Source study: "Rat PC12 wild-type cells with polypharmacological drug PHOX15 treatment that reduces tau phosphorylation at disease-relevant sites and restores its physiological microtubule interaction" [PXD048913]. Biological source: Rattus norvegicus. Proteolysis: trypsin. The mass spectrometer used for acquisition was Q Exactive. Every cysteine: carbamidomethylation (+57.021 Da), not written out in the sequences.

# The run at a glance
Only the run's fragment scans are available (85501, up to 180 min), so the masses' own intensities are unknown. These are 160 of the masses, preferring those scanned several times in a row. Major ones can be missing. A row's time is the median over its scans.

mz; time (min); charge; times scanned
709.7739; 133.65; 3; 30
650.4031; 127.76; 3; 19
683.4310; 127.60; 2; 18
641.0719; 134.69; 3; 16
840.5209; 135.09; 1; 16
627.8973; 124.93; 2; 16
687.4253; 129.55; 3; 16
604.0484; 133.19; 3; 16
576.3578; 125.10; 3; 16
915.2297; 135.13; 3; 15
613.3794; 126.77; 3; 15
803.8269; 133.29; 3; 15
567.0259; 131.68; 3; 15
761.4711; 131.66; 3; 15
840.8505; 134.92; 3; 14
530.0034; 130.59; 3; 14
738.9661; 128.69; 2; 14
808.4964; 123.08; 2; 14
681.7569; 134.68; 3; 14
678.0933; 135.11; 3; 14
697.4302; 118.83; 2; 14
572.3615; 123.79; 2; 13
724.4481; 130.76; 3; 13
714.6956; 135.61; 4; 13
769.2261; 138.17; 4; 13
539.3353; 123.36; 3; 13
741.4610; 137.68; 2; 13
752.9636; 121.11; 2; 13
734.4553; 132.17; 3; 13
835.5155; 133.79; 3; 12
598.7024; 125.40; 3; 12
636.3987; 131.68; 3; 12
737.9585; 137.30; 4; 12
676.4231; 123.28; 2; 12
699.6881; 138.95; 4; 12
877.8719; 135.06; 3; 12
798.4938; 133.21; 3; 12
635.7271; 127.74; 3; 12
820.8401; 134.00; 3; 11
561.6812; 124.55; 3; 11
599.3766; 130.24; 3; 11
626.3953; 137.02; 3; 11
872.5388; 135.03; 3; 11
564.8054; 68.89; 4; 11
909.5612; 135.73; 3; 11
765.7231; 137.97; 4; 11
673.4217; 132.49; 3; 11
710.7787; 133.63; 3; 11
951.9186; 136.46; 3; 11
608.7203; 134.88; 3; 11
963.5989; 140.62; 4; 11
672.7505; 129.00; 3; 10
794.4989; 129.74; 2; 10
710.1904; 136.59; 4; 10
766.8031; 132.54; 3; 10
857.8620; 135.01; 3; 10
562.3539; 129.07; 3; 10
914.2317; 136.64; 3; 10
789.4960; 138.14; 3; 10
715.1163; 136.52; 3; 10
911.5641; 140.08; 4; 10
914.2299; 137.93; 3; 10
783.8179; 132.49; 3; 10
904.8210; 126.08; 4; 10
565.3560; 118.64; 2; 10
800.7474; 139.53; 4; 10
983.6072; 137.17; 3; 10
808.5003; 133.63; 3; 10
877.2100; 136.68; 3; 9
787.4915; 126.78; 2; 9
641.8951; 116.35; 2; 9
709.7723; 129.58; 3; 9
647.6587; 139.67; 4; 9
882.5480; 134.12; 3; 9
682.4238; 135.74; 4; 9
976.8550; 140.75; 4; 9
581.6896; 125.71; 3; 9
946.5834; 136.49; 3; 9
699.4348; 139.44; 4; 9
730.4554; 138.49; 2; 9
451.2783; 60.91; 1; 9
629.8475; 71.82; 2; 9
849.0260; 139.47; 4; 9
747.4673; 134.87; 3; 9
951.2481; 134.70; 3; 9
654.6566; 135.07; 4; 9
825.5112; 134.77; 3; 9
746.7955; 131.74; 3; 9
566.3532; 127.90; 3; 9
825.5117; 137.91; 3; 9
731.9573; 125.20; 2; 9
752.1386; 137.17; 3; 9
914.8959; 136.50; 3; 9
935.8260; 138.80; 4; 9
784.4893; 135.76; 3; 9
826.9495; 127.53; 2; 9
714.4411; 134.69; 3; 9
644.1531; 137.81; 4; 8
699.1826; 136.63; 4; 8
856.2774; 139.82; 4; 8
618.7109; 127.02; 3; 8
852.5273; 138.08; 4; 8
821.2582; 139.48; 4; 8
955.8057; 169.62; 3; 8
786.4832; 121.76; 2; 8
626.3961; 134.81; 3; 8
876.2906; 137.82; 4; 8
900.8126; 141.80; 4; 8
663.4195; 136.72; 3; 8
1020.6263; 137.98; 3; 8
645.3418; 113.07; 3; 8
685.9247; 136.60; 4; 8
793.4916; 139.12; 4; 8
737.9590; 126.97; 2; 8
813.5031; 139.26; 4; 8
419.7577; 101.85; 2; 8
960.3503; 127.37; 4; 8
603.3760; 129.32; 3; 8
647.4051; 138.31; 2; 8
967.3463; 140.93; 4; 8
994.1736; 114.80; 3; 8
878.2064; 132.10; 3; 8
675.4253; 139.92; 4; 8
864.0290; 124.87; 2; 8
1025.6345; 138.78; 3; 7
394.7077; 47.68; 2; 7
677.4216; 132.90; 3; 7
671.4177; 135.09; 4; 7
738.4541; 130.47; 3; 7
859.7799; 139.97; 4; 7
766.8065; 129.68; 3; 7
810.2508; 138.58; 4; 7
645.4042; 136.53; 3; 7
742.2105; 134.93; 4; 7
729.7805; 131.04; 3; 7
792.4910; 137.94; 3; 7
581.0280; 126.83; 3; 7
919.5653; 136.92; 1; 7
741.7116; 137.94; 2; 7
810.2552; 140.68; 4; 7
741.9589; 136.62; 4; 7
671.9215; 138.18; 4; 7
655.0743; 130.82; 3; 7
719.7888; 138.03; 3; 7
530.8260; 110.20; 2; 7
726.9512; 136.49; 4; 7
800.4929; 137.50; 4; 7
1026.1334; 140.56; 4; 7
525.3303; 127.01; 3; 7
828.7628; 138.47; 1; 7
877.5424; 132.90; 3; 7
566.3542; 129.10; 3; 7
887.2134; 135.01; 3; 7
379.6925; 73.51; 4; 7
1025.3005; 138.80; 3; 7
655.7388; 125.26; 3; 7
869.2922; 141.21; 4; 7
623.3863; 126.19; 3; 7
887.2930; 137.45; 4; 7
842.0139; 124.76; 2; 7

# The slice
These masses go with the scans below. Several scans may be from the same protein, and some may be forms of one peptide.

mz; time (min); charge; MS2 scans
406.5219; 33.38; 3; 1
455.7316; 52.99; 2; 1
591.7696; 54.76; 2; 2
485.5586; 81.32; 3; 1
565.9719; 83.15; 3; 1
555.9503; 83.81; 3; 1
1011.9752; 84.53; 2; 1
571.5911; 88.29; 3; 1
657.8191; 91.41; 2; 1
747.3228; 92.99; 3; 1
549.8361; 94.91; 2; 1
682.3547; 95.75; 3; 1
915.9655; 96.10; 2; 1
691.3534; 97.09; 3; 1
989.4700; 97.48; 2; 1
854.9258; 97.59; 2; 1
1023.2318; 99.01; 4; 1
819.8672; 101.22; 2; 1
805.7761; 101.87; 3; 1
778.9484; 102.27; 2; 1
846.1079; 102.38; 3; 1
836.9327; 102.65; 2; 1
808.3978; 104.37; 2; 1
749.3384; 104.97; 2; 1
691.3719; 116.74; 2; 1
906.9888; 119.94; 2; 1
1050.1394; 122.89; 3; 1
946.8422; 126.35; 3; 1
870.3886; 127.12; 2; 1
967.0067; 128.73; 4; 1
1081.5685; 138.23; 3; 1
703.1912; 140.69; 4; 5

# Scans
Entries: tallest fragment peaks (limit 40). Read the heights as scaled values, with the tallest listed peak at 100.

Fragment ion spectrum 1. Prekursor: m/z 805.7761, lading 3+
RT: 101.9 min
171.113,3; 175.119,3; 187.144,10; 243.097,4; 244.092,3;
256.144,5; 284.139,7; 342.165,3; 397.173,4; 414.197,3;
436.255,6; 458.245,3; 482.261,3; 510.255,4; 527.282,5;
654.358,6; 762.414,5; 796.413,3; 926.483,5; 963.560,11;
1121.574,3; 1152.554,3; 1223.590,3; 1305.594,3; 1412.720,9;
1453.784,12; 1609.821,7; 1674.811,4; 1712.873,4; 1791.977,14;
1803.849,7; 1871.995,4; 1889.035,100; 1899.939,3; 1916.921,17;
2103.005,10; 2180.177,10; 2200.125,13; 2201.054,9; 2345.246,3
Annotated peaks: 175.119 -> y1+ +R; 654.358 -> y6+; 963.560 -> y9+ +PVL; 1453.784 -> y13+; 1791.977 -> y16+ +PLQ; 1889.035 -> y17+ +P; 171.113 -> b2+ +GL; 414.197 -> b4+ +EN; 527.282 -> b5+ +L; 1871.995 -> y17-NH3+; 397.173 -> b4-NH3+; 510.255 -> b5-NH3+; 244.092 -> int. EN; 436.255 -> int. PPLQ
Possible peptides:
* GLENLPPLQPQQHPVLPVPGER (0.90)
Protein: Methionine--tRNA ligase, cytoplasmic (Mars1, D3Z941)
Probably co-isolated: TIPWLENRVPENTMQAMQQK/3 at m/z 805.40, with 1305.594 -> y11+; 1674.811 -> y14+; 1803.849 -> y15+; 1916.921 -> y16+; 2103.005 -> y17+

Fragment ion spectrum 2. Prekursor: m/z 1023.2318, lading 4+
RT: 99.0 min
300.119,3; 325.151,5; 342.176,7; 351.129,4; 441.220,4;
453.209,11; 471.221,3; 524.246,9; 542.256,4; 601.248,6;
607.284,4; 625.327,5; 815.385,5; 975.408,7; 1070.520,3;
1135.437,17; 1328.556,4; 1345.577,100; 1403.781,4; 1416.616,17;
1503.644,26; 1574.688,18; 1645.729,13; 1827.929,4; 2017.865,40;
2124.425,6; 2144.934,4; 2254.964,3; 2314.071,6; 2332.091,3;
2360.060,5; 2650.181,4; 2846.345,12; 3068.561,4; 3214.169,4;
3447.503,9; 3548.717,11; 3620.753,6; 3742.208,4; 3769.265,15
Annotated peaks: 441.220 -> y3+ +HER; 601.248 -> y4+ +C; 815.385 -> y6+ +TL; 975.408 -> y7+ +C; 1135.437 -> y8+ +C; 1345.577 -> y10+ +PL; 1416.616 -> y11+ +A; 1503.644 -> y12+ +S; 1574.688 -> y13+ +A; 1645.729 -> y14+ +A; 2144.934 -> y19+; 2650.181 -> y24+; 2846.345 -> y26+ +PV; 3548.717 -> y34+; 471.221 -> b5+; 542.256 -> b6+ +A; 2332.091 -> b25+; 1328.556 -> y10-NH3+; 325.151 -> b4-H2O+; 453.209 -> b5-H2O+; 524.246 -> b6-H2O+; 1070.520 -> b23-H2O++; 2314.071 -> b25-H2O+; 300.119 -> int. PDS; 342.176 -> int. VGGQ
Possible peptides:
* EVGGQATGSTGGLEPVHPASLPDSSLAASAPLCCTLCHER (0.90)
Protein: Interferon regulatory factor 2 binding protein 2 (Irf2bp2, A0A8I5ZR43)

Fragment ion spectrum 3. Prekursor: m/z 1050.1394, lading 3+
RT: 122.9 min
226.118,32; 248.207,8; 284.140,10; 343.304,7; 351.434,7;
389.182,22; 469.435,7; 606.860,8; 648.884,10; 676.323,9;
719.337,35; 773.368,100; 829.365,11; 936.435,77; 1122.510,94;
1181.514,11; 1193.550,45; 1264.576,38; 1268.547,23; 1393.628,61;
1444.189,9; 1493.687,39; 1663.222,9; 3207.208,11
Annotated peaks: 676.323 -> y4+; 773.368 -> y5+ +P; 936.435 -> y6+ +Y; 1122.510 -> y7+ +W; 1193.550 -> y8+ +A; 1264.576 -> y9+ +A; 1393.628 -> y10+ +E; 719.337 -> b7+; 1181.514 -> b11+; 1268.547 -> b12+ +S; 226.118 -> b2-H2O+; 284.140 -> int. PW; 389.182 -> int. PQY
Possible peptides:
* KDVSGTMPDSYSPQYVEAAWYPWWER (0.90)
Protein: Valine--tRNA ligase (Vars1, Q04462)

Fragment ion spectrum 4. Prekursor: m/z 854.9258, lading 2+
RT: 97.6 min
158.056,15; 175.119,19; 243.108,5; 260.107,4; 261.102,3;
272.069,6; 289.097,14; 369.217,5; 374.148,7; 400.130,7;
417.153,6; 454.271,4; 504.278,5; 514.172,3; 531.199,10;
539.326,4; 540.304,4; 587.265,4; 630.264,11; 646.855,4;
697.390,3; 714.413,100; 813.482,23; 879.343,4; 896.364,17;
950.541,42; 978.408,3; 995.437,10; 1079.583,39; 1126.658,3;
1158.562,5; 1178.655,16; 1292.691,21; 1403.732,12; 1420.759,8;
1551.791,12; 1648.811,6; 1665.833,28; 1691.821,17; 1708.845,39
Annotated peaks: 175.119 -> y1+ +R; 504.278 -> y4+ +TLD; 714.413 -> y6+ +PL; 813.482 -> y7+ +V; 950.541 -> y8+ +H; 1079.583 -> y9+ +E; 1178.655 -> y10+ +V; 1292.691 -> y11+ +N; 646.855 -> y11++; 1420.759 -> y12+ +Q; 1551.791 -> y13+ +M; 158.056 -> b1+ +[Carbamyl]-N; 289.097 -> b2+ +M; 417.153 -> b3+ +Q; 531.199 -> b4+ +N; 630.264 -> b5+ +V; 896.364 -> b7+ +EH; 995.437 -> b8+ +V; 697.390 -> y6-NH3+; 1403.732 -> y12-NH3+; 272.069 -> b2-NH3+; 400.130 -> b3-NH3+; 514.172 -> b4-NH3+; 879.343 -> b7-NH3+; 978.408 -> b8-NH3+; 261.102 -> a2+; 1708.845 -> precursor+; 243.108 -> int. QN; 260.107 -> int. MQ; 374.148 -> int. MQN; 540.304 -> int. PLTLD
Possible peptides:
* [Carbamyl]-NMQNVEHVPLTLDR (0.45)
Protein: Proteasome subunit beta type-1 (Psmb1, P18421), if the peptide is right

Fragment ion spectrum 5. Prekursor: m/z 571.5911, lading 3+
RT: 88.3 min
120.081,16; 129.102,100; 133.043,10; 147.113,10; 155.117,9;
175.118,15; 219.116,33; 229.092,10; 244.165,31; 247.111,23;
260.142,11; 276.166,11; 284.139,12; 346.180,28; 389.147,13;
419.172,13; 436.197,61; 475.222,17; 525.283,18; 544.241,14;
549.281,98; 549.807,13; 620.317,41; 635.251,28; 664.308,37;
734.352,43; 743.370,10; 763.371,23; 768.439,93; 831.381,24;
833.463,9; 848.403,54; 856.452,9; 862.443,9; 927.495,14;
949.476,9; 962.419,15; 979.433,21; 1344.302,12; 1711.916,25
Annotated peaks: 175.118 -> y1+ +R; 276.166 -> y2+ +T; 436.197 -> y3+ +C; 549.281 -> y4+ +I; 620.317 -> y5+ +A; 848.403 -> y7+ +NN; 247.111 -> b2+ +M[Oxidation]V; 346.180 -> b3+ +V; 475.222 -> b4+ +E; 635.251 -> b5+ +C; 419.172 -> y3-NH3+; 831.381 -> y7-NH3+; 962.419 -> y8-NH3+; 219.116 -> a2+; 229.092 -> int. NN; 389.147 -> int. VEC; 133.043 -> Imm-C(cam)
Possible peptides:
* M[Oxidation]VVECVMNNAICTR (0.99)
Protein: Fatty acid-binding protein 5 (Fabp5, P55053)

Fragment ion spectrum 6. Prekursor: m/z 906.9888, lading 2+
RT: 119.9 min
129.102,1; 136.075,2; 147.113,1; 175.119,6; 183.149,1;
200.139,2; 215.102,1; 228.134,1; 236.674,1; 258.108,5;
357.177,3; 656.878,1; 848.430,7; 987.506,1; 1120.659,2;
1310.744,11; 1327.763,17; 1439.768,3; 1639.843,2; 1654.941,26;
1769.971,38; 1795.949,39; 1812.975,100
Annotated peaks: 175.119 -> y1+ +R; 1327.763 -> y10+; 1654.941 -> y13+ +VVE; 258.108 -> b2+ +[Carbamyl]-DV; 357.177 -> b3+ +V; 987.506 -> y7-NH3+; 1310.744 -> y10-NH3+; 1439.768 -> y11-NH3+; 1812.975 -> precursor+; 136.075 -> Imm-Y
Possible peptides:
* [Carbamyl]-DVVEPLLRPQWYVR (0.40)
Protein: Valine--tRNA ligase (Vars1, Q04462), if the peptide is right

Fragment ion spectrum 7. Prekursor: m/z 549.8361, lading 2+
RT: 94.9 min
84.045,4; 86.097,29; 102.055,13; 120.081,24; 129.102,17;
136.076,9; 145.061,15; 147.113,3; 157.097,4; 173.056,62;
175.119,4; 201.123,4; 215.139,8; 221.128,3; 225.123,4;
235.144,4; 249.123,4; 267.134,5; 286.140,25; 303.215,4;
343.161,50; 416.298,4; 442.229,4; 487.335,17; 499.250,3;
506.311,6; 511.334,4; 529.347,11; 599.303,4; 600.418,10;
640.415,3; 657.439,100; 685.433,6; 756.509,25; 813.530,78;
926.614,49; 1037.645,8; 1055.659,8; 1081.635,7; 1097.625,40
Annotated peaks: 147.113 -> y1+ +K; 303.215 -> y2+ +R; 416.298 -> y3+ +L; 487.335 -> y4+ +A; 600.418 -> y5+ +L; 657.439 -> y6+ +G; 756.509 -> y7+ +V; 813.530 -> y8+ +G; 926.614 -> y9+ +L; 173.056 -> b1+ +[Carbamyl]-E; 286.140 -> b2+ +L; 343.161 -> b3+ +G; 442.229 -> b4+ +V; 499.250 -> b5+ +G; 129.102 -> y1-H2O+; 640.415 -> y6-NH3+; 145.061 -> a1+; 157.097 -> int. GV; 84.045 -> Imm-E-H2O; 86.097 -> Imm-L/I; 102.055 -> Imm-E
Possible peptides:
* [Carbamyl]-ELGVGLALRK (0.90)
Protein: Fatty acid-binding protein 5 (Fabp5, P55053)

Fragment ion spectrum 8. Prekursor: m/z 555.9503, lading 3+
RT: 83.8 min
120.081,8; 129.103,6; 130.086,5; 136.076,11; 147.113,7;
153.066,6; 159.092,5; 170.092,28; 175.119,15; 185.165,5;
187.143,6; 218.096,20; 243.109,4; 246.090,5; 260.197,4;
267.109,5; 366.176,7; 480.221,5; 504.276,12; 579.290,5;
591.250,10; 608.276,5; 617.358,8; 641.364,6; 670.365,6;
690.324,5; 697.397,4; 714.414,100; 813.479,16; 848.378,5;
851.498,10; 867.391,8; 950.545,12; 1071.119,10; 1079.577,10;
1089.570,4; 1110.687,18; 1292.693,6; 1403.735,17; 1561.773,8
Annotated peaks: 175.119 -> y1+ +R; 504.276 -> y4+ +TLD; 617.358 -> y5+ +L; 714.414 -> y6+ +P; 813.479 -> y7+ +V; 950.545 -> y8+ +H; 1079.577 -> y9+ +E; 1292.693 -> y11+ +NV; 246.090 -> b2+ +NM; 1403.735 -> y12-NH3+; 218.096 -> a2+; 243.109 -> int. QN; 267.109 -> int. EH; 366.176 -> int. VEH; 480.221 -> int. NVEH
Possible peptides:
* NMQNVEHVPLTLDR (0.99)
Protein: Proteasome subunit beta type-1 (Psmb1, P18421)

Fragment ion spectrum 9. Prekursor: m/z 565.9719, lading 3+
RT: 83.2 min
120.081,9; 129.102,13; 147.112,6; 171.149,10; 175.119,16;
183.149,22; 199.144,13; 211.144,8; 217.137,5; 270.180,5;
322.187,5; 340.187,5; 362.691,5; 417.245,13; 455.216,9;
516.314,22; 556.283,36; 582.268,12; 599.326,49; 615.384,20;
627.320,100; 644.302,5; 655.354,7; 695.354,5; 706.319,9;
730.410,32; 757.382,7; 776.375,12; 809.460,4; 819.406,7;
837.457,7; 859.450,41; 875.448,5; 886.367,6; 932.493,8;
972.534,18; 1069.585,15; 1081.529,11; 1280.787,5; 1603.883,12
Annotated peaks: 175.119 -> y1+ +R; 417.245 -> y3+ +IE; 516.314 -> y4+ +V; 615.384 -> y5+ +V; 730.410 -> y6+ +D; 859.450 -> y7+ +E; 972.534 -> y8+ +L; 1069.585 -> y9+ +P; 599.326 -> y11++ +GA; 556.283 -> b6+; 627.320 -> b7+ +A; 362.691 -> b8++ +P; 837.457 -> b9+ +L; 1081.529 -> b11+ +ED; 809.460 -> a9+; 171.149 -> int. VV-CO; 183.149 -> int. PL-CO; 199.144 -> int. VV; 211.144 -> int. PL; 340.187 -> int. PLE; 455.216 -> int. PLED
Possible peptides:
* RASPSGAPLEDVVIER (0.99)
Protein: peptidylprolyl isomerase (Fkbp10, Q5U2V1)

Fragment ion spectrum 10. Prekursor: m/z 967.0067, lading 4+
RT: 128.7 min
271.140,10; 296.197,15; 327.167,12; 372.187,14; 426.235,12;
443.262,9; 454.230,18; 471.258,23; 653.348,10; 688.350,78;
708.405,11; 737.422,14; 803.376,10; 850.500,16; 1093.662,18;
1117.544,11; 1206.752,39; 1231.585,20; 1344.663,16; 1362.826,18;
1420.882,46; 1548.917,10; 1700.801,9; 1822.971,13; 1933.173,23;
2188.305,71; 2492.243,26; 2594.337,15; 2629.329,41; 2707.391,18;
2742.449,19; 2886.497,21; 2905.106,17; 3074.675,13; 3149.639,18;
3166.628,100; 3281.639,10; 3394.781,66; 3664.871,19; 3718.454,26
Annotated peaks: 688.350 -> y6+; 803.376 -> y7+ +D; 1117.544 -> y10+ +SNL; 1231.585 -> y11+ +N; 1344.663 -> y12+ +L; 1700.801 -> y15+ +DQL; 2492.243 -> y23+; 2629.329 -> y24+ +H; 2742.449 -> y25+ +I; 3166.628 -> y29+; 3281.639 -> y30+ +D; 3394.781 -> y31+ +I; 3664.871 -> y34+ +GNV; 372.187 -> b4+; 471.258 -> b5+ +V; 3149.639 -> y29-NH3+; 454.230 -> b5-NH3+; 443.262 -> a5+; 271.140 -> int. GNV
Possible peptides:
* SLGNVIDPLDVIHGVSLQGLHDQLLNSNLDPSEVEK (0.90)
Protein: Valine--tRNA ligase (Vars1, Q04462)

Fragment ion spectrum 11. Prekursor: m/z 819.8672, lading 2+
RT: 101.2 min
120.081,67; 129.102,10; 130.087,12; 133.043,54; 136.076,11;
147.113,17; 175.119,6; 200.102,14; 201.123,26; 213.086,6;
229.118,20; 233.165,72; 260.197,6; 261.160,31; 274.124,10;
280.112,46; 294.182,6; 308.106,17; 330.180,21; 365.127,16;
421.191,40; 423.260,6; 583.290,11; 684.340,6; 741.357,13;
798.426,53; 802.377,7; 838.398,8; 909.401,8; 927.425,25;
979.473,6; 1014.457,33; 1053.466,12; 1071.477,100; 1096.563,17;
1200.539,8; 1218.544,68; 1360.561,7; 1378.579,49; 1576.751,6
Annotated peaks: 147.113 -> y1+ +K; 260.197 -> y2+ +I; 423.260 -> y3+ +Y; 583.290 -> y4+ +C; 684.340 -> y5+ +T; 741.357 -> y6+ +G; 927.425 -> y8+ +EG; 1014.457 -> y9+ +S; 1071.477 -> y10+ +G; 1218.544 -> y11+ +F; 1378.579 -> y12+ +C; 261.160 -> b2+ +FL; 421.191 -> b3+ +C; 129.102 -> y1-H2O+; 130.087 -> y1-NH3+; 1053.466 -> y10-H2O+; 1200.539 -> y11-H2O+; 1360.561 -> y12-H2O+; 233.165 -> a2+; 274.124 -> int. LC; 280.112 -> int. CF-CO; 308.106 -> int. CF; 365.127 -> int. CFG; 120.081 -> Imm-F; 133.043 -> Imm-C(cam); 136.076 -> Imm-Y
Possible peptides:
* FLCFGSEGGTCYIK (0.99)
Protein: Ro60, Y RNA binding protein (Ro60, A0ABK0LK12)

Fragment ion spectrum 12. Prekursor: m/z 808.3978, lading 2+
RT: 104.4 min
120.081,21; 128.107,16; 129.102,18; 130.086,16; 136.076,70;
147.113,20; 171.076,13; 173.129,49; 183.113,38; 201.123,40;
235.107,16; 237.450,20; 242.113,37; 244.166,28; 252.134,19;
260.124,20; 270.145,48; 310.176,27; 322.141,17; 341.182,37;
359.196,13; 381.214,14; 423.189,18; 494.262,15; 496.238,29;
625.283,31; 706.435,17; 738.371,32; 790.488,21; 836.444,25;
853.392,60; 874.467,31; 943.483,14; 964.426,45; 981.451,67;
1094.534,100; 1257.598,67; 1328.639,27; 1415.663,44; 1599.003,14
Annotated peaks: 147.113 -> y1+ +K; 310.176 -> y2+ +Y; 381.214 -> y3+ +A; 496.238 -> y4+ +D; 625.283 -> y5+ +E; 738.371 -> y6+ +I; 853.392 -> y7+ +D; 981.451 -> y8+ +Q; 1094.534 -> y9+ +L; 1257.598 -> y10+ +Y; 1328.639 -> y11+ +A; 1415.663 -> y12+ +S; 201.123 -> b2+ +VT; 359.196 -> b4+ +SA; 129.102 -> y1-H2O+; 130.086 -> y1-NH3+; 964.426 -> y8-NH3+; 183.113 -> b2-H2O+; 270.145 -> b3-H2O+; 341.182 -> b4-H2O+; 173.129 -> a2+; 235.107 -> int. AY; 242.113 -> int. TSA-H2O; 260.124 -> int. TSA; 322.141 -> int. SAY; 423.189 -> int. TSAY; 136.076 -> Imm-Y
Possible peptides:
* VTSAYLQDIEDAYK (0.99)
Protein: NADH dehydrogenase [ubiquinone] 1 alpha subcomplex subunit 10, mitochondrial (Ndufa10, Q561S0)

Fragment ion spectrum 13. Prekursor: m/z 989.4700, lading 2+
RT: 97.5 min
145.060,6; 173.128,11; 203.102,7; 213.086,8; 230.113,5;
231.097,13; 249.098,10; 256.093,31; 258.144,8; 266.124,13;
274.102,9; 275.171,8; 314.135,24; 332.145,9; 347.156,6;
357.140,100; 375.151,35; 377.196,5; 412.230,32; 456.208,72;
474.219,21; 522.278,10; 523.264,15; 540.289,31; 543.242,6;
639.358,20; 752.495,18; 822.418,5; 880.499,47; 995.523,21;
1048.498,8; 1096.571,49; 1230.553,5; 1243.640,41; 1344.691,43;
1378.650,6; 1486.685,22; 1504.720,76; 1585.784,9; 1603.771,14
Annotated peaks: 275.171 -> y2+ +QK; 412.230 -> y3+ +H; 540.289 -> y4+ +Q; 639.358 -> y5+ +V; 880.499 -> y8+ +GAL; 995.523 -> y9+ +D; 1096.571 -> y10+ +T; 1243.640 -> y11+ +F; 1344.691 -> y12+ +T; 1504.720 -> y13+ +C; 145.060 -> b1+ +[Carbamyl]-T; 274.102 -> b2+ +E; 375.151 -> b3+ +T; 474.219 -> b4+ +V; 258.144 -> y2-NH3+; 522.278 -> y4-H2O+; 523.264 -> y4-NH3+; 1585.784 -> y14-H2O+; 256.093 -> b2-H2O+; 357.140 -> b3-H2O+; 456.208 -> b4-H2O+; 347.156 -> a3+; 203.102 -> int. ET-CO; 213.086 -> int. ET-H2O; 231.097 -> int. ET; 266.124 -> int. QH
Possible peptides:
* [Carbamyl]-TETVCTFTDGALVQHQK (0.90)
Protein: Fatty acid-binding protein 5 (Fabp5, P55053)

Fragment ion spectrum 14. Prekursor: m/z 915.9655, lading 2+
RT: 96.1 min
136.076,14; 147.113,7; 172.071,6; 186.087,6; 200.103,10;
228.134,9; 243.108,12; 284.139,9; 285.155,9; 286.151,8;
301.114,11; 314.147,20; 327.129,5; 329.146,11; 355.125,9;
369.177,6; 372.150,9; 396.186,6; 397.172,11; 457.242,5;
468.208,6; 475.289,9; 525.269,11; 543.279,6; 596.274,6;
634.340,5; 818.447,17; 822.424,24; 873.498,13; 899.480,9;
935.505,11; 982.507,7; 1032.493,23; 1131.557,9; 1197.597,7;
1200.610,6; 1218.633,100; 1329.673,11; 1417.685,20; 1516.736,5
Annotated peaks: 147.113 -> y1+ +K; 634.340 -> y6+; 822.424 -> y8+ +ST; 935.505 -> y9+ +L; 1218.633 -> y11+ +PW; 228.134 -> b2+ +IN; 285.155 -> b3+ +G; 1197.597 -> b11+; 1329.673 -> y12-NH3+; 396.186 -> b4-H2O+; 397.172 -> b4-NH3+; 468.208 -> b5-NH3+; 596.274 -> b6-NH3+; 172.071 -> int. NG; 200.103 -> int. AQ; 284.139 -> int. PW; 301.114 -> int. NGE; 329.146 -> int. EAQ; 372.150 -> int. NGEA
Possible peptides:
* INGEAQPWLSTSTEGLK (0.90)
Protein: Interferon regulatory factor 2 binding protein 2 (Irf2bp2, A0A8I5ZR43)

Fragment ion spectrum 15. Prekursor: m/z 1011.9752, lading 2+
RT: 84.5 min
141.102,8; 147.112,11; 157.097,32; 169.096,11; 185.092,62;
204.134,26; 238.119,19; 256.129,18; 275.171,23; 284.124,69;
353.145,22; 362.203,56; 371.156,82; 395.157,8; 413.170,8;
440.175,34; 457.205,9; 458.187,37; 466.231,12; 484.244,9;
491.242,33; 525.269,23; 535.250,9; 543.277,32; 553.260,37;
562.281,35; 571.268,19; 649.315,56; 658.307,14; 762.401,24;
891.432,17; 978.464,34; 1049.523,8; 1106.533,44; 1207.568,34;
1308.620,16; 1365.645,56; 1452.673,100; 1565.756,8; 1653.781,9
Annotated peaks: 147.112 -> y1+ +K; 204.134 -> y2+ +G; 275.171 -> y3+ +A; 362.203 -> y4+ +S; 491.242 -> y5+ +E; 562.281 -> y6+ +A; 649.315 -> y7+ +S; 762.401 -> y8+ +L; 891.432 -> y9+ +E; 978.464 -> y10+ +S; 1049.523 -> y11+ +A; 525.269 -> y11++; 1106.533 -> y12+ +G; 1207.568 -> y13+ +T; 1308.620 -> y14+ +T; 1365.645 -> y15+ +G; 1452.673 -> y16+ +S; 1565.756 -> y17+ +L; 185.092 -> b2+ +SP; 256.129 -> b3+ +A; 371.156 -> b4+ +D; 458.187 -> b5+ +S; 571.268 -> b6+ +L; 658.307 -> b7+ +S; 238.119 -> b3-H2O+; 353.145 -> b4-H2O+; 440.175 -> b5-H2O+; 553.260 -> b6-H2O+; 157.097 -> a2+; 543.277 -> a6+; 141.102 -> int. PA-CO; 169.096 -> int. PA; 284.124 -> int. PAD
Possible peptides:
* SPADSLSGTTGASELSAESAGK (0.99)
Protein: Interferon regulatory factor 2 binding protein 2 (Irf2bp2, A0A8I5ZR43)

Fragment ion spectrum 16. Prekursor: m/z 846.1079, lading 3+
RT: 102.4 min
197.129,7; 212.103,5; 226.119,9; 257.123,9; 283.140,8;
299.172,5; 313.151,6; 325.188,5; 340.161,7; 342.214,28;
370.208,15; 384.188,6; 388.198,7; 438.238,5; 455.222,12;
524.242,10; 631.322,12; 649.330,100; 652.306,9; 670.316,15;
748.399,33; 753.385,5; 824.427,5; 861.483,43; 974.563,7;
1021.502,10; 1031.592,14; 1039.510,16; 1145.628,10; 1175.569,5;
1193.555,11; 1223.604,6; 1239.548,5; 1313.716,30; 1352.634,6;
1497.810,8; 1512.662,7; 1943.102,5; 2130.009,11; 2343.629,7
Annotated peaks: 438.238 -> y4+; 649.330 -> y6+ +PN; 748.399 -> y7+ +V; 861.483 -> y8+ +L; 974.563 -> y9+ +I; 1031.592 -> y10+ +G; 1145.628 -> y11+ +N; 1313.716 -> y13+ +PA; 1497.810 -> y15+ +PS; 257.123 -> b4+; 370.208 -> b5+ +L; 753.385 -> b9+; 824.427 -> b10+ +A; 1039.510 -> b12+ +SQ; 1223.604 -> b14+ +PS; 631.322 -> y6-H2O+; 1021.502 -> b12-H2O+; 342.214 -> a5+; 197.129 -> int. VP; 212.103 -> int. PN; 226.119 -> int. PQ; 283.140 -> int. PAN; 299.172 -> int. GAGL; 313.151 -> int. PQS; 340.161 -> int. PANG; 384.188 -> int. PQSA; 455.222 -> int. PQSAA; 524.242 -> int. PSPANG
Possible peptides:
* AGAGLPQSAASQPSPANGILVPNGFSK (0.99)
Protein: Interferon regulatory factor 2 binding protein 2 (Irf2bp2, A0A8I5ZR43)

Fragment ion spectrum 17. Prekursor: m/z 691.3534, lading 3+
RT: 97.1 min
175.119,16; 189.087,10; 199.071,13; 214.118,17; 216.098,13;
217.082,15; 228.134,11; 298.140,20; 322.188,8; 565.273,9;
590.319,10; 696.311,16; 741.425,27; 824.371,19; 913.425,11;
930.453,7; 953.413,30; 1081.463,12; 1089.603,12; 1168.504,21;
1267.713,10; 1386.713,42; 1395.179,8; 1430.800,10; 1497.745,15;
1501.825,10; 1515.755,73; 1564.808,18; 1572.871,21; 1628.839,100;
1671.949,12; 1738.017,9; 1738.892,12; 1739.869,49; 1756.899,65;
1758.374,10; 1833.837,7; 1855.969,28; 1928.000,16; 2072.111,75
Annotated peaks: 175.119 -> y1+ +R; 590.319 -> y4+ +CVR; 930.453 -> y7+ +PQD; 1386.713 -> y11+; 1515.755 -> y12+ +E; 1628.839 -> y13+ +L; 1756.899 -> y14+ +Q; 1855.969 -> y15+ +V; 217.082 -> b2+ +DT; 913.425 -> y7-NH3+; 1497.745 -> y12-H2O+; 1738.892 -> y14-H2O+; 1739.869 -> y14-NH3+; 199.071 -> b2-H2O+; 298.140 -> b3-H2O+; 189.087 -> a2+; 228.134 -> int. VQ
Possible peptides:
* DTVQLETLELPQDCVRR (0.99)
Protein: peptidylprolyl isomerase (Fkbp10, Q5U2V1)
Probably co-isolated: IASQVAALDLGYKPGVEAIR/3 at m/z 691.06, with 741.425 -> y7+; 1089.603 -> y10+; 1430.800 -> y13+; 1572.871 -> y15+; 1671.949 -> y16+

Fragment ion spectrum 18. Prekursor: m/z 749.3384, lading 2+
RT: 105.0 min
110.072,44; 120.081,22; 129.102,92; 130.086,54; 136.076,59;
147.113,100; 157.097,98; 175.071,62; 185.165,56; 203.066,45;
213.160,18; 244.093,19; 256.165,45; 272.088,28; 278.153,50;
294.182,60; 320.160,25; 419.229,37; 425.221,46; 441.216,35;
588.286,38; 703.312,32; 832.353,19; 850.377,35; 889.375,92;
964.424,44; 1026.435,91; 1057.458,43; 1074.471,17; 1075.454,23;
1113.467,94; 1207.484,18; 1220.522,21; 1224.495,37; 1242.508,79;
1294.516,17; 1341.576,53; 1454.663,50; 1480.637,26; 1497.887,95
Annotated peaks: 147.113 -> y1+ +K; 278.153 -> y2+ +M; 441.216 -> y3+ +Y; 832.353 -> y6+ +FED; 889.375 -> y7+ +G; 1026.435 -> y8+ +H; 1113.467 -> y9+ +S; 1242.508 -> y10+ +E; 1341.576 -> y11+ +V; 157.097 -> b1+ +[Carbamyl]-L; 256.165 -> b2+ +V; 1057.458 -> b9+; 1220.522 -> b10+ +Y; 130.086 -> y1-NH3+; 1224.495 -> y10-H2O+; 129.102 -> a1+; 110.072 -> Imm-H; 120.081 -> Imm-F; 136.076 -> Imm-Y
Possible peptides:
* [Carbamyl]-LVESHGFEDYMK (0.85)
Protein: Fatty acid-binding protein 5 (Fabp5, P55053)

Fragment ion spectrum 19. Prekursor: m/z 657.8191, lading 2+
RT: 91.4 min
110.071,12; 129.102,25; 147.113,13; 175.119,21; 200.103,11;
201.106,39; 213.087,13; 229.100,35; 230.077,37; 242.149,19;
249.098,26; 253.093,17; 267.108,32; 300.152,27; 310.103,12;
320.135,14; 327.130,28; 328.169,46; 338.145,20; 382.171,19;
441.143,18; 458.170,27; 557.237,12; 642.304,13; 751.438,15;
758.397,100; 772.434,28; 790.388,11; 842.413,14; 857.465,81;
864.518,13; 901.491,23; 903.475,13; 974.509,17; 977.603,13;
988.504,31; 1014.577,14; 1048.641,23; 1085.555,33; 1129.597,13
Annotated peaks: 175.119 -> y1+ +R; 758.397 -> y6+; 857.465 -> y7+ +V; 988.504 -> y8+ +M; 1085.555 -> y9+ +P; 230.077 -> b2+ +DN; 327.130 -> b3+ +P; 458.170 -> b4+ +M; 557.237 -> b5+ +V; 642.304 -> y5-NH3+; 310.103 -> b3-NH3+; 441.143 -> b4-NH3+; 201.106 -> int. PM-CO; 229.100 -> int. PM; 328.169 -> int. PMV
Possible peptides:
* DNPMVVPLCNR (0.99)
Protein: Valine--tRNA ligase (Vars1, Q04462)

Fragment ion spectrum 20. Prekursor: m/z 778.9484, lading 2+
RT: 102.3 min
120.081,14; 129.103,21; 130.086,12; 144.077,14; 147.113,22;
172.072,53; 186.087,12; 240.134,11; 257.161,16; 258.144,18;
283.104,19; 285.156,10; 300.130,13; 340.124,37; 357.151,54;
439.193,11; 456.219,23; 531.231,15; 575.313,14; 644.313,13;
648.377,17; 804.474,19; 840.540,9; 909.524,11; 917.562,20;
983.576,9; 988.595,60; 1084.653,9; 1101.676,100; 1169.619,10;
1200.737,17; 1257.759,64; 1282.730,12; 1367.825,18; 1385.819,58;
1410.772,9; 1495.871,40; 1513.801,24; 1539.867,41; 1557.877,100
Annotated peaks: 147.113 -> y1+ +K; 648.377 -> y5+; 804.474 -> y6+ +R; 917.562 -> y7+ +L; 988.595 -> y8+ +A; 1101.676 -> y9+ +L; 1200.737 -> y10+ +V; 1257.759 -> y11+ +G; 1385.819 -> y12+ +Q; 172.072 -> b1+ +[Carbamyl]-Q; 300.130 -> b2+ +Q; 357.151 -> b3+ +G; 456.219 -> b4+ +V; 909.524 -> b8+; 1282.730 -> b11+ +PYL; 1410.772 -> b12+ +Q; 129.103 -> y1-H2O+; 130.086 -> y1-NH3+; 257.161 -> y2-H2O+; 258.144 -> y2-NH3+; 1084.653 -> y9-NH3+; 283.104 -> b2-NH3+; 340.124 -> b3-NH3+; 439.193 -> b4-NH3+; 144.077 -> a1+; 186.087 -> int. QG; 285.156 -> int. QGV
Possible peptides:
* [Carbamyl]-QQGVLALRPYLQK (0.80)
Protein: Methionine--tRNA ligase, cytoplasmic (Mars1, D3Z941), if the peptide is right

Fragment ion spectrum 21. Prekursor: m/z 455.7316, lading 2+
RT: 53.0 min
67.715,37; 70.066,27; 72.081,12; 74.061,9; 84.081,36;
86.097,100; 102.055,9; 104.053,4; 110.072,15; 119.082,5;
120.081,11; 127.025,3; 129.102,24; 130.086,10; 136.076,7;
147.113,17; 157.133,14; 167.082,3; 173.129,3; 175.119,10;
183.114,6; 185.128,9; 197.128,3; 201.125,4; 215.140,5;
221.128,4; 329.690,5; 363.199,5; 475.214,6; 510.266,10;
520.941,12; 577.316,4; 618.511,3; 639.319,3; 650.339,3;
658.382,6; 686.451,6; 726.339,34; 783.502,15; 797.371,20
Annotated peaks: 175.119 -> y1+ +R; 363.199 -> y3+ +ST; 510.266 -> y4+ +F; 639.319 -> y5+ +E; 726.339 -> y6+ +S; 797.371 -> y7+ +A; 185.128 -> b2+ +LA; 157.133 -> a2+; 74.061 -> Imm-T; 86.097 -> Imm-L/I; 102.055 -> Imm-E; 120.081 -> Imm-F
Possible peptides:
* LASEFSTR (0.90)
Protein: Interferon regulatory factor 2 binding protein 2 (Irf2bp2, A0A8I5ZR43)

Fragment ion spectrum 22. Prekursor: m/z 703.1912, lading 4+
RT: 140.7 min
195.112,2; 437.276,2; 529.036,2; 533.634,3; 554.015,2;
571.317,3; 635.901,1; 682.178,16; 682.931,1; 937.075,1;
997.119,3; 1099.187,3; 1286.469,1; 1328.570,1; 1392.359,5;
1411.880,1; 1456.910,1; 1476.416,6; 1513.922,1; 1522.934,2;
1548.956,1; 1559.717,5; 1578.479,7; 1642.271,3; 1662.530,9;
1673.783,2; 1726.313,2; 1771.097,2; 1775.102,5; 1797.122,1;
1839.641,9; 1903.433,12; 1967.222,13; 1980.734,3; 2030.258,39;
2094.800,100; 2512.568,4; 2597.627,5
Annotated peaks: none
Possible peptides: unassigned

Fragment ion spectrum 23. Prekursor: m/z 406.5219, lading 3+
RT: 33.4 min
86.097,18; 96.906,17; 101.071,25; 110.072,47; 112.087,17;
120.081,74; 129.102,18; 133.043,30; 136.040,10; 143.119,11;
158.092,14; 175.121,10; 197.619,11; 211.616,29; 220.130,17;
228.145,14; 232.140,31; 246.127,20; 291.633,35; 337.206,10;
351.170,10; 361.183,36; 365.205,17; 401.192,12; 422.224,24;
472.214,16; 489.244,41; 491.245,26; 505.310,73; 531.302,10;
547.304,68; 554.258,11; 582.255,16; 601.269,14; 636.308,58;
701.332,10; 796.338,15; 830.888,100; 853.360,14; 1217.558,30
Annotated peaks: 175.121 -> y1+ +R; 232.140 -> y2+ +G; 361.183 -> y3+ +E; 489.244 -> y4+ +Q; 636.308 -> y5+ +F; 796.338 -> y6+ +C; 853.360 -> y7+ +G; 228.145 -> b2+ +RA; 365.205 -> b3+ +H; 422.224 -> b4+ +G; 211.616 -> b4++; 582.255 -> b5+ +C; 291.633 -> b5++; 158.092 -> y1-NH3+; 472.214 -> y4-NH3+; 337.206 -> a3+; 554.258 -> a5+; 1217.558 -> precursor+; 101.071 -> Imm-Q; 110.072 -> Imm-H; 112.087 -> Imm-R-NH3; 120.081 -> Imm-F; 133.043 -> Imm-C(cam)
Possible peptides:
* RAHGCFQEGR (0.90)
Protein: Interferon regulatory factor 2 binding protein 2 (Irf2bp2, A0A8I5ZR43)

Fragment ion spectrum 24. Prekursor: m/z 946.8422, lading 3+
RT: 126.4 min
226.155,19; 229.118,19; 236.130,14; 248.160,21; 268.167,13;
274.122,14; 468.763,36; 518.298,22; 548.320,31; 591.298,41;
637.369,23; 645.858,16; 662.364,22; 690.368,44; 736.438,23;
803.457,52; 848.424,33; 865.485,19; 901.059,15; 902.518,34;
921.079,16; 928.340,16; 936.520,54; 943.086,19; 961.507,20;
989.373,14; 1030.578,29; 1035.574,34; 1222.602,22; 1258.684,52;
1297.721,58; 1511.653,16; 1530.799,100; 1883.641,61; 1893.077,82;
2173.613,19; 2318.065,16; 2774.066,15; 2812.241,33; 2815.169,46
Annotated peaks: 248.160 -> y2+ +TK; 591.298 -> y5+ +DEV; 690.368 -> y6+ +V; 803.457 -> y7+ +L; 902.518 -> y8+ +V; 1030.578 -> y9+ +Q; 1258.684 -> y11+ +DI; 1530.799 -> y14+ +GSQ; 637.369 -> b7+; 736.438 -> b8+ +V; 865.485 -> b9+ +E; 936.520 -> b10+ +A; 468.763 -> b10++; 1035.574 -> b11+ +V; 518.298 -> b11++; 848.424 -> b18++; 645.858 -> b14-H2O++; 226.155 -> int. PK; 229.118 -> int. VE; 268.167 -> int. PAV
Possible peptides:
* GSPKPAVVEAVTTAGSQDIQVLVDEVTK (0.99)
Protein: Methionine--tRNA ligase, cytoplasmic (Mars1, D3Z941)

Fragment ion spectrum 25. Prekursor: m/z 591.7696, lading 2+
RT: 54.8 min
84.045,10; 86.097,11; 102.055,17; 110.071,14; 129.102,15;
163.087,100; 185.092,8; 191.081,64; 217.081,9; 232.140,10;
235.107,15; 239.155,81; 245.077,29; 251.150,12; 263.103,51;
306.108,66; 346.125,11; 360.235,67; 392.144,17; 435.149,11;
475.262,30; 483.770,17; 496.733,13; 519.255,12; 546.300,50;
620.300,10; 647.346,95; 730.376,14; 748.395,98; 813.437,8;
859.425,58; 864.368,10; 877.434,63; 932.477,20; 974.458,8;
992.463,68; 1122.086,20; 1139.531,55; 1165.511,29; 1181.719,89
Annotated peaks: 360.235 -> y3+ +GRK; 475.262 -> y4+ +D; 546.300 -> y5+ +A; 647.346 -> y6+ +T; 748.395 -> y7+ +T; 877.434 -> y8+ +E; 992.463 -> y9+ +D; 496.733 -> y9++; 191.081 -> b1+ +[Carbamyl]-F; 306.108 -> b2+ +D; 435.149 -> b3+ +E; 129.102 -> y1-H2O+; 730.376 -> y7-H2O+; 859.425 -> y8-H2O+; 974.458 -> y9-H2O+; 163.087 -> a1+; 217.081 -> int. DE-CO; 245.077 -> int. DE; 346.125 -> int. DET; 84.045 -> Imm-E-H2O; 102.055 -> Imm-E
Possible peptides:
* [Carbamyl]-FDETTADGRK (0.90)
Protein: Fatty acid-binding protein 5 (Fabp5, P55053)

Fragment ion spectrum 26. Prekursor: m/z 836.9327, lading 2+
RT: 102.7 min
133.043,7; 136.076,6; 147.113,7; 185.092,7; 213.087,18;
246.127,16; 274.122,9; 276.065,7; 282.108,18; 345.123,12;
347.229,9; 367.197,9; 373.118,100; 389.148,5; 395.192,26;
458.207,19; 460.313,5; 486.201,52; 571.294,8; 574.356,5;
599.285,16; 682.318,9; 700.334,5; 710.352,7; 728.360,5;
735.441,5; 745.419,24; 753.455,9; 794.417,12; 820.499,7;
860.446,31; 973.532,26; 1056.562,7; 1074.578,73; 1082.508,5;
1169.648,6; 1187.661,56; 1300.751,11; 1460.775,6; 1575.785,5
Annotated peaks: 147.113 -> y1+ +K; 347.229 -> y3+ +TV; 460.313 -> y4+ +L; 574.356 -> y5+ +N; 745.419 -> y7+ +GN; 860.446 -> y8+ +D; 973.532 -> y9+ +L; 1074.578 -> y10+ +T; 1187.661 -> y11+ +I; 1300.751 -> y12+ +I; 1460.775 -> y13+ +C; 213.087 -> b2+ +PD; 373.118 -> b3+ +C; 486.201 -> b4+ +I; 599.285 -> b5+ +I; 700.334 -> b6+ +T; 1056.562 -> y10-H2O+; 1169.648 -> y11-H2O+; 682.318 -> b6-H2O+; 185.092 -> a2+; 345.123 -> a3+; 458.207 -> a4+; 571.294 -> a5+; 246.127 -> int. CI-CO; 274.122 -> int. CI; 276.065 -> int. DC; 389.148 -> int. DCI; 133.043 -> Imm-C(cam)
Possible peptides:
* PDCIITLDGNNLTVK (0.99)
Protein: Fatty acid-binding protein 5 (Fabp5, P55053)

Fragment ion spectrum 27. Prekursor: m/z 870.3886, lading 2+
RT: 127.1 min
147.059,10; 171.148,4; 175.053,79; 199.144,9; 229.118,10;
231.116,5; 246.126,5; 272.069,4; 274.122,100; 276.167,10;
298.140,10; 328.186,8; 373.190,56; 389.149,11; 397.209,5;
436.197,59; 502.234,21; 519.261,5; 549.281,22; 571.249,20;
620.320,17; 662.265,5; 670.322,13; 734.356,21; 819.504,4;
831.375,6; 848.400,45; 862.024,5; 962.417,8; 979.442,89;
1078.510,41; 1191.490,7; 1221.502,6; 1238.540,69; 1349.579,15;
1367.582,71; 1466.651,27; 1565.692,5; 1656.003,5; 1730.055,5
Against scan 5, this peptide measures about 27.01 Da heavier. Recurring here: that scan's y2+, y3+, y4+, y5+ and y7+. Moved by the same mass: that scan's b2+ to 274.122, b3+ to 373.190, b4+ to 502.234, b5+ to 662.265.
Annotated peaks: 276.167 -> y2+ +TR; 436.197 -> y3+ +C; 549.281 -> y4+ +I; 620.320 -> y5+ +A; 734.356 -> y6+ +N; 848.400 -> y7+ +N; 979.442 -> y8+ +M; 1078.510 -> y9+ +V; 1238.540 -> y10+ +C; 1367.582 -> y11+ +E; 1466.651 -> y12+ +V; 175.053 -> b1+ +[Carbamyl]-M; 274.122 -> b2+ +V; 373.190 -> b3+ +V; 502.234 -> b4+ +E; 662.265 -> b5+ +C; 1191.490 -> b10+; 831.375 -> y7-NH3+; 962.417 -> y8-NH3+; 1221.502 -> y10-NH3+; 1349.579 -> y11-H2O+; 147.059 -> a1+; 246.126 -> a2+; 171.148 -> int. VV-CO; 199.144 -> int. VV; 229.118 -> int. VE; 231.116 -> int. VM; 328.186 -> int. VVE; 389.149 -> int. VEC
Possible peptides:
* [Carbamyl]-MVVECVMNNAICTR (0.90)
Protein: Fatty acid-binding protein 5 (Fabp5, P55053)

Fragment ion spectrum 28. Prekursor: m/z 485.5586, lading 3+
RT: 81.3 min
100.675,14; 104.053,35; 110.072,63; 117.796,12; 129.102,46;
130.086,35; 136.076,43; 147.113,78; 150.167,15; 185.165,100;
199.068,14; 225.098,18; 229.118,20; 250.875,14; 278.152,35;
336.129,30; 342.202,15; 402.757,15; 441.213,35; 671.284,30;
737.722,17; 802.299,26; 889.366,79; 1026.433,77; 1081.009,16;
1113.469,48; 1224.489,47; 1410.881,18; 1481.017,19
Relative to scan 18, this peptide measures about 43.01 Da lighter. The peaks in common include that scan's y1+, y2+, y3+, y7+, y8+ and y9+.
Annotated peaks: 147.113 -> y1+ +K; 278.152 -> y2+ +M; 441.213 -> y3+ +Y; 889.366 -> y7+; 1026.433 -> y8+ +H; 1113.469 -> y9+ +S; 671.284 -> y11++ +VE; 342.202 -> b3+ +LVE; 129.102 -> y1-H2O+; 130.086 -> y1-NH3+; 1224.489 -> y10-H2O+; 185.165 -> a2+; 225.098 -> int. SH; 229.118 -> int. VE; 104.053 -> Imm-M; 110.072 -> Imm-H; 136.076 -> Imm-Y
Possible peptides:
* LVESHGFEDYMK (0.99)
Protein: Fatty acid-binding protein 5 (Fabp5, P55053)

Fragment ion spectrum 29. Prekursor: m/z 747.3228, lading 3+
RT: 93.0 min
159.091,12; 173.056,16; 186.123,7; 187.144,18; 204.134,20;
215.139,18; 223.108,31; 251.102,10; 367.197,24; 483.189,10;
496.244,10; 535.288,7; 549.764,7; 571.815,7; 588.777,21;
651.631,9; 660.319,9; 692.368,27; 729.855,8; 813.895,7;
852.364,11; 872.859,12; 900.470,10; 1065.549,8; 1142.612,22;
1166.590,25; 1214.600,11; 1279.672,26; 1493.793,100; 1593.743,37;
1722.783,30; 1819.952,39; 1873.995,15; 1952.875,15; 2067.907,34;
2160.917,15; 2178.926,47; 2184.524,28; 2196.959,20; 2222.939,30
Annotated peaks: 204.134 -> y2+ +GK; 367.197 -> y3+ +Y; 496.244 -> y4+ +E; 660.319 -> y10++; 1593.743 -> y12+ +HH; 1722.783 -> y13+ +E; 1952.875 -> y15+ +TE; 651.631 -> y15+++; 2067.907 -> y16+ +D; 173.056 -> b1+ +[Carbamyl]-E; 872.859 -> b13++; 186.123 -> y2-H2O+
Possible peptides:
* [Carbamyl]-EDTEEHHLRDYFEEYGK (0.85)
Protein: Heterogeneous nuclear ribonucleoproteins A2/B1 (Hnrnpa2b1, A7VJC2)

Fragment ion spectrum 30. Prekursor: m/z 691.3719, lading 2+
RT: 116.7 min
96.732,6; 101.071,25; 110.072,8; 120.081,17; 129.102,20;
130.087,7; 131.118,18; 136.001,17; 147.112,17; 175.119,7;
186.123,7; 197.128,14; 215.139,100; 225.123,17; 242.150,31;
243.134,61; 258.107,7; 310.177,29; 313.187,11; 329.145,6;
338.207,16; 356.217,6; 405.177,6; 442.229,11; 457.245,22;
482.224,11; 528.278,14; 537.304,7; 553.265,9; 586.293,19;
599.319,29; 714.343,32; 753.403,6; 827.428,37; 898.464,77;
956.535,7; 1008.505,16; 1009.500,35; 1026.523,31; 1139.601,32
Annotated peaks: 147.112 -> y1+ +K; 310.177 -> y2+ +Y; 457.245 -> y3+ +F; 528.278 -> y4+ +A; 599.319 -> y5+ +A; 714.343 -> y6+ +D; 827.428 -> y7+ +L; 898.464 -> y8+ +A; 1026.523 -> y9+ +Q; 1139.601 -> y10+ +L; 243.134 -> b2+ +EI; 356.217 -> b3+ +L; 129.102 -> y1-H2O+; 130.087 -> y1-NH3+; 1008.505 -> y9-H2O+; 1009.500 -> y9-NH3+; 225.123 -> b2-H2O+; 338.207 -> b3-H2O+; 537.304 -> b5-H2O+; 215.139 -> a2+; 242.150 -> int. LQ; 258.107 -> int. DAA; 313.187 -> int. LQA; 405.177 -> int. DAAF; 101.071 -> Imm-Q; 120.081 -> Imm-F
Possible peptides:
* EILQALDAAFYK (0.99)
Protein: Ro60, Y RNA binding protein (Ro60, A0ABK0LK12)

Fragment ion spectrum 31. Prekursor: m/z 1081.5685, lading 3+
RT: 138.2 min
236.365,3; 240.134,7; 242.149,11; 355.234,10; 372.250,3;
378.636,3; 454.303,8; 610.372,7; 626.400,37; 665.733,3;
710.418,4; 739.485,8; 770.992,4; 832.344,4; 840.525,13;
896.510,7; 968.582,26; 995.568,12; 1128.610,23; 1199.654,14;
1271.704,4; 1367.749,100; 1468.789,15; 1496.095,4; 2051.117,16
Annotated peaks: 626.400 -> y6+; 739.485 -> y7+ +L; 840.525 -> y8+ +T; 968.582 -> y10+ +GA; 1128.610 -> y11+ +C; 1199.654 -> y12+ +A; 1367.749 -> y14+ +PA; 1468.789 -> y15+ +T; 242.149 -> b3+ +AAV; 355.234 -> b4+ +L; 454.303 -> b5+ +V; 710.418 -> b7+ +QQ; 896.510 -> b8+ +W; 995.568 -> b9+ +V; 240.134 -> int. PAA
Possible peptides:
* AAVLVQQWVSYADTELTPAACGATLPALGLR (0.90)
Protein: Valine--tRNA ligase (Vars1, Q04462)

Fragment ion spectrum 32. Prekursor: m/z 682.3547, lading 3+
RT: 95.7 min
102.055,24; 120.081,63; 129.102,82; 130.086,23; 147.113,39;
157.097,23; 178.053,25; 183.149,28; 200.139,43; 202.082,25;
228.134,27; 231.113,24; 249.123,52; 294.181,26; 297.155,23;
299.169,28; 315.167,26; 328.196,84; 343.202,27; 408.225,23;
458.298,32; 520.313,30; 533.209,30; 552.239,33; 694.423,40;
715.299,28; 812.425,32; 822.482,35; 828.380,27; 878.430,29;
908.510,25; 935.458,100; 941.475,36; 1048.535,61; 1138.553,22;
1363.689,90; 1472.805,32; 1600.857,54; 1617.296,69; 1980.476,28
Annotated peaks: 1472.805 -> y12+; 1600.857 -> y13+ +Q; 878.430 -> b15-H2O++; 102.055 -> a1+
Possible peptides:
* EDTVQSTILLRPPYCPR (0.60)
Protein: peptidylprolyl isomerase (Fkbp10, Q5U2V1), if the peptide is right

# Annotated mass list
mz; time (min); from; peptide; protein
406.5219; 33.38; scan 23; RAHGCFQEGR; Irf2bp2
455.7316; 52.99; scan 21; LASEFSTR; Irf2bp2
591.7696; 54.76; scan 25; [Carbamyl]-FDETTADGRK; Fabp5
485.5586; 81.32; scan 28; LVESHGFEDYMK; Fabp5
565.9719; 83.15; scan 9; RASPSGAPLEDVVIER; Fkbp10
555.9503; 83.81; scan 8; NMQNVEHVPLTLDR; Psmb1
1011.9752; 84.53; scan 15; SPADSLSGTTGASELSAESAGK; Irf2bp2
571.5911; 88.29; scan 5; M[Oxidation]VVECVMNNAICTR; Fabp5
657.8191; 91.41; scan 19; DNPMVVPLCNR; Vars1
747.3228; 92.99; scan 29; [Carbamyl]-EDTEEHHLRDYFEEYGK; Hnrnpa2b1
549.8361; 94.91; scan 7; [Carbamyl]-ELGVGLALRK; Fabp5
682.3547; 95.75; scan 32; EDTVQSTILLRPPYCPR (uncertain); Fkbp10, if the peptide is right
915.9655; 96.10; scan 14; INGEAQPWLSTSTEGLK; Irf2bp2
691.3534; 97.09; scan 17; DTVQLETLELPQDCVRR; Fkbp10
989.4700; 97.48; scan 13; [Carbamyl]-TETVCTFTDGALVQHQK; Fabp5
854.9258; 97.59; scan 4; [Carbamyl]-NMQNVEHVPLTLDR (only a guess); Psmb1, if the peptide is right
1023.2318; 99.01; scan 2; EVGGQATGSTGGLEPVHPASLPDSSLAASAPLCCTLCHER; Irf2bp2
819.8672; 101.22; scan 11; FLCFGSEGGTCYIK; Ro60
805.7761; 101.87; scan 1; GLENLPPLQPQQHPVLPVPGER; Mars1
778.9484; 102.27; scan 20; [Carbamyl]-QQGVLALRPYLQK (uncertain); Mars1, if the peptide is right
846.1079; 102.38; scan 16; AGAGLPQSAASQPSPANGILVPNGFSK; Irf2bp2
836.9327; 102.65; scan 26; PDCIITLDGNNLTVK; Fabp5
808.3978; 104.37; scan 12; VTSAYLQDIEDAYK; Ndufa10
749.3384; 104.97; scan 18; [Carbamyl]-LVESHGFEDYMK; Fabp5
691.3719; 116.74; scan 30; EILQALDAAFYK; Ro60
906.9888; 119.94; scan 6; [Carbamyl]-DVVEPLLRPQWYVR (only a guess); Vars1, if the peptide is right
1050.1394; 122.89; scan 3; KDVSGTMPDSYSPQYVEAAWYPWWER; Vars1
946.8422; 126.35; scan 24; GSPKPAVVEAVTTAGSQDIQVLVDEVTK; Mars1
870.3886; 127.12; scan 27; [Carbamyl]-MVVECVMNNAICTR; Fabp5
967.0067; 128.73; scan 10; SLGNVIDPLDVIHGVSLQGLHDQLLNSNLDPSEVEK; Vars1
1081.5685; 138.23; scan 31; AAVLVQQWVSYADTELTPAACGATLPALGLR; Vars1
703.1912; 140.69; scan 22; unlabelled; -

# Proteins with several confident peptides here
- Scans 1 and 24: 2 peptides of Methionine--tRNA ligase, cytoplasmic (Mars1, D3Z941). These scans cover residues 245-266 and 826-853 of its 979 residues. Scan 20 may belong here too.
- Scans 2, 14, 15, 16, 21 and 23: 6 peptides of Interferon regulatory factor 2 binding protein 2 (Irf2bp2, A0A8I5ZR43). These scans cover residues 61-70, 124-158, 250-271, 356-372 and 457-496 of its 571 residues.
- Scans 3, 10, 19 and 31: 4 peptides of Valine--tRNA ligase (Vars1, Q04462). These scans cover residues 92-122, 290-315, 655-665 and 866-901 of its 1264 residues. Scan 6 may belong here too.
- Scans 5, 7, 13, 18, 25, 26, 27 and 28: 6 peptides of Fatty acid-binding protein 5 (Fabp5, P55053). These scans cover residues 13-34, 41-55, 73-99 and 116-129 of its 135 residues.
- Scans 9 and 17: 2 peptides of peptidylprolyl isomerase (Fkbp10, Q5U2V1). These scans cover residues 38-53 and 271-287 of its 587 residues. Scan 32 may belong here too.
- Scans 11 and 30: 2 peptides of Ro60, Y RNA binding protein (Ro60, A0ABK0LK12). These scans cover residues 57-70 and 369-380 of its 559 residues.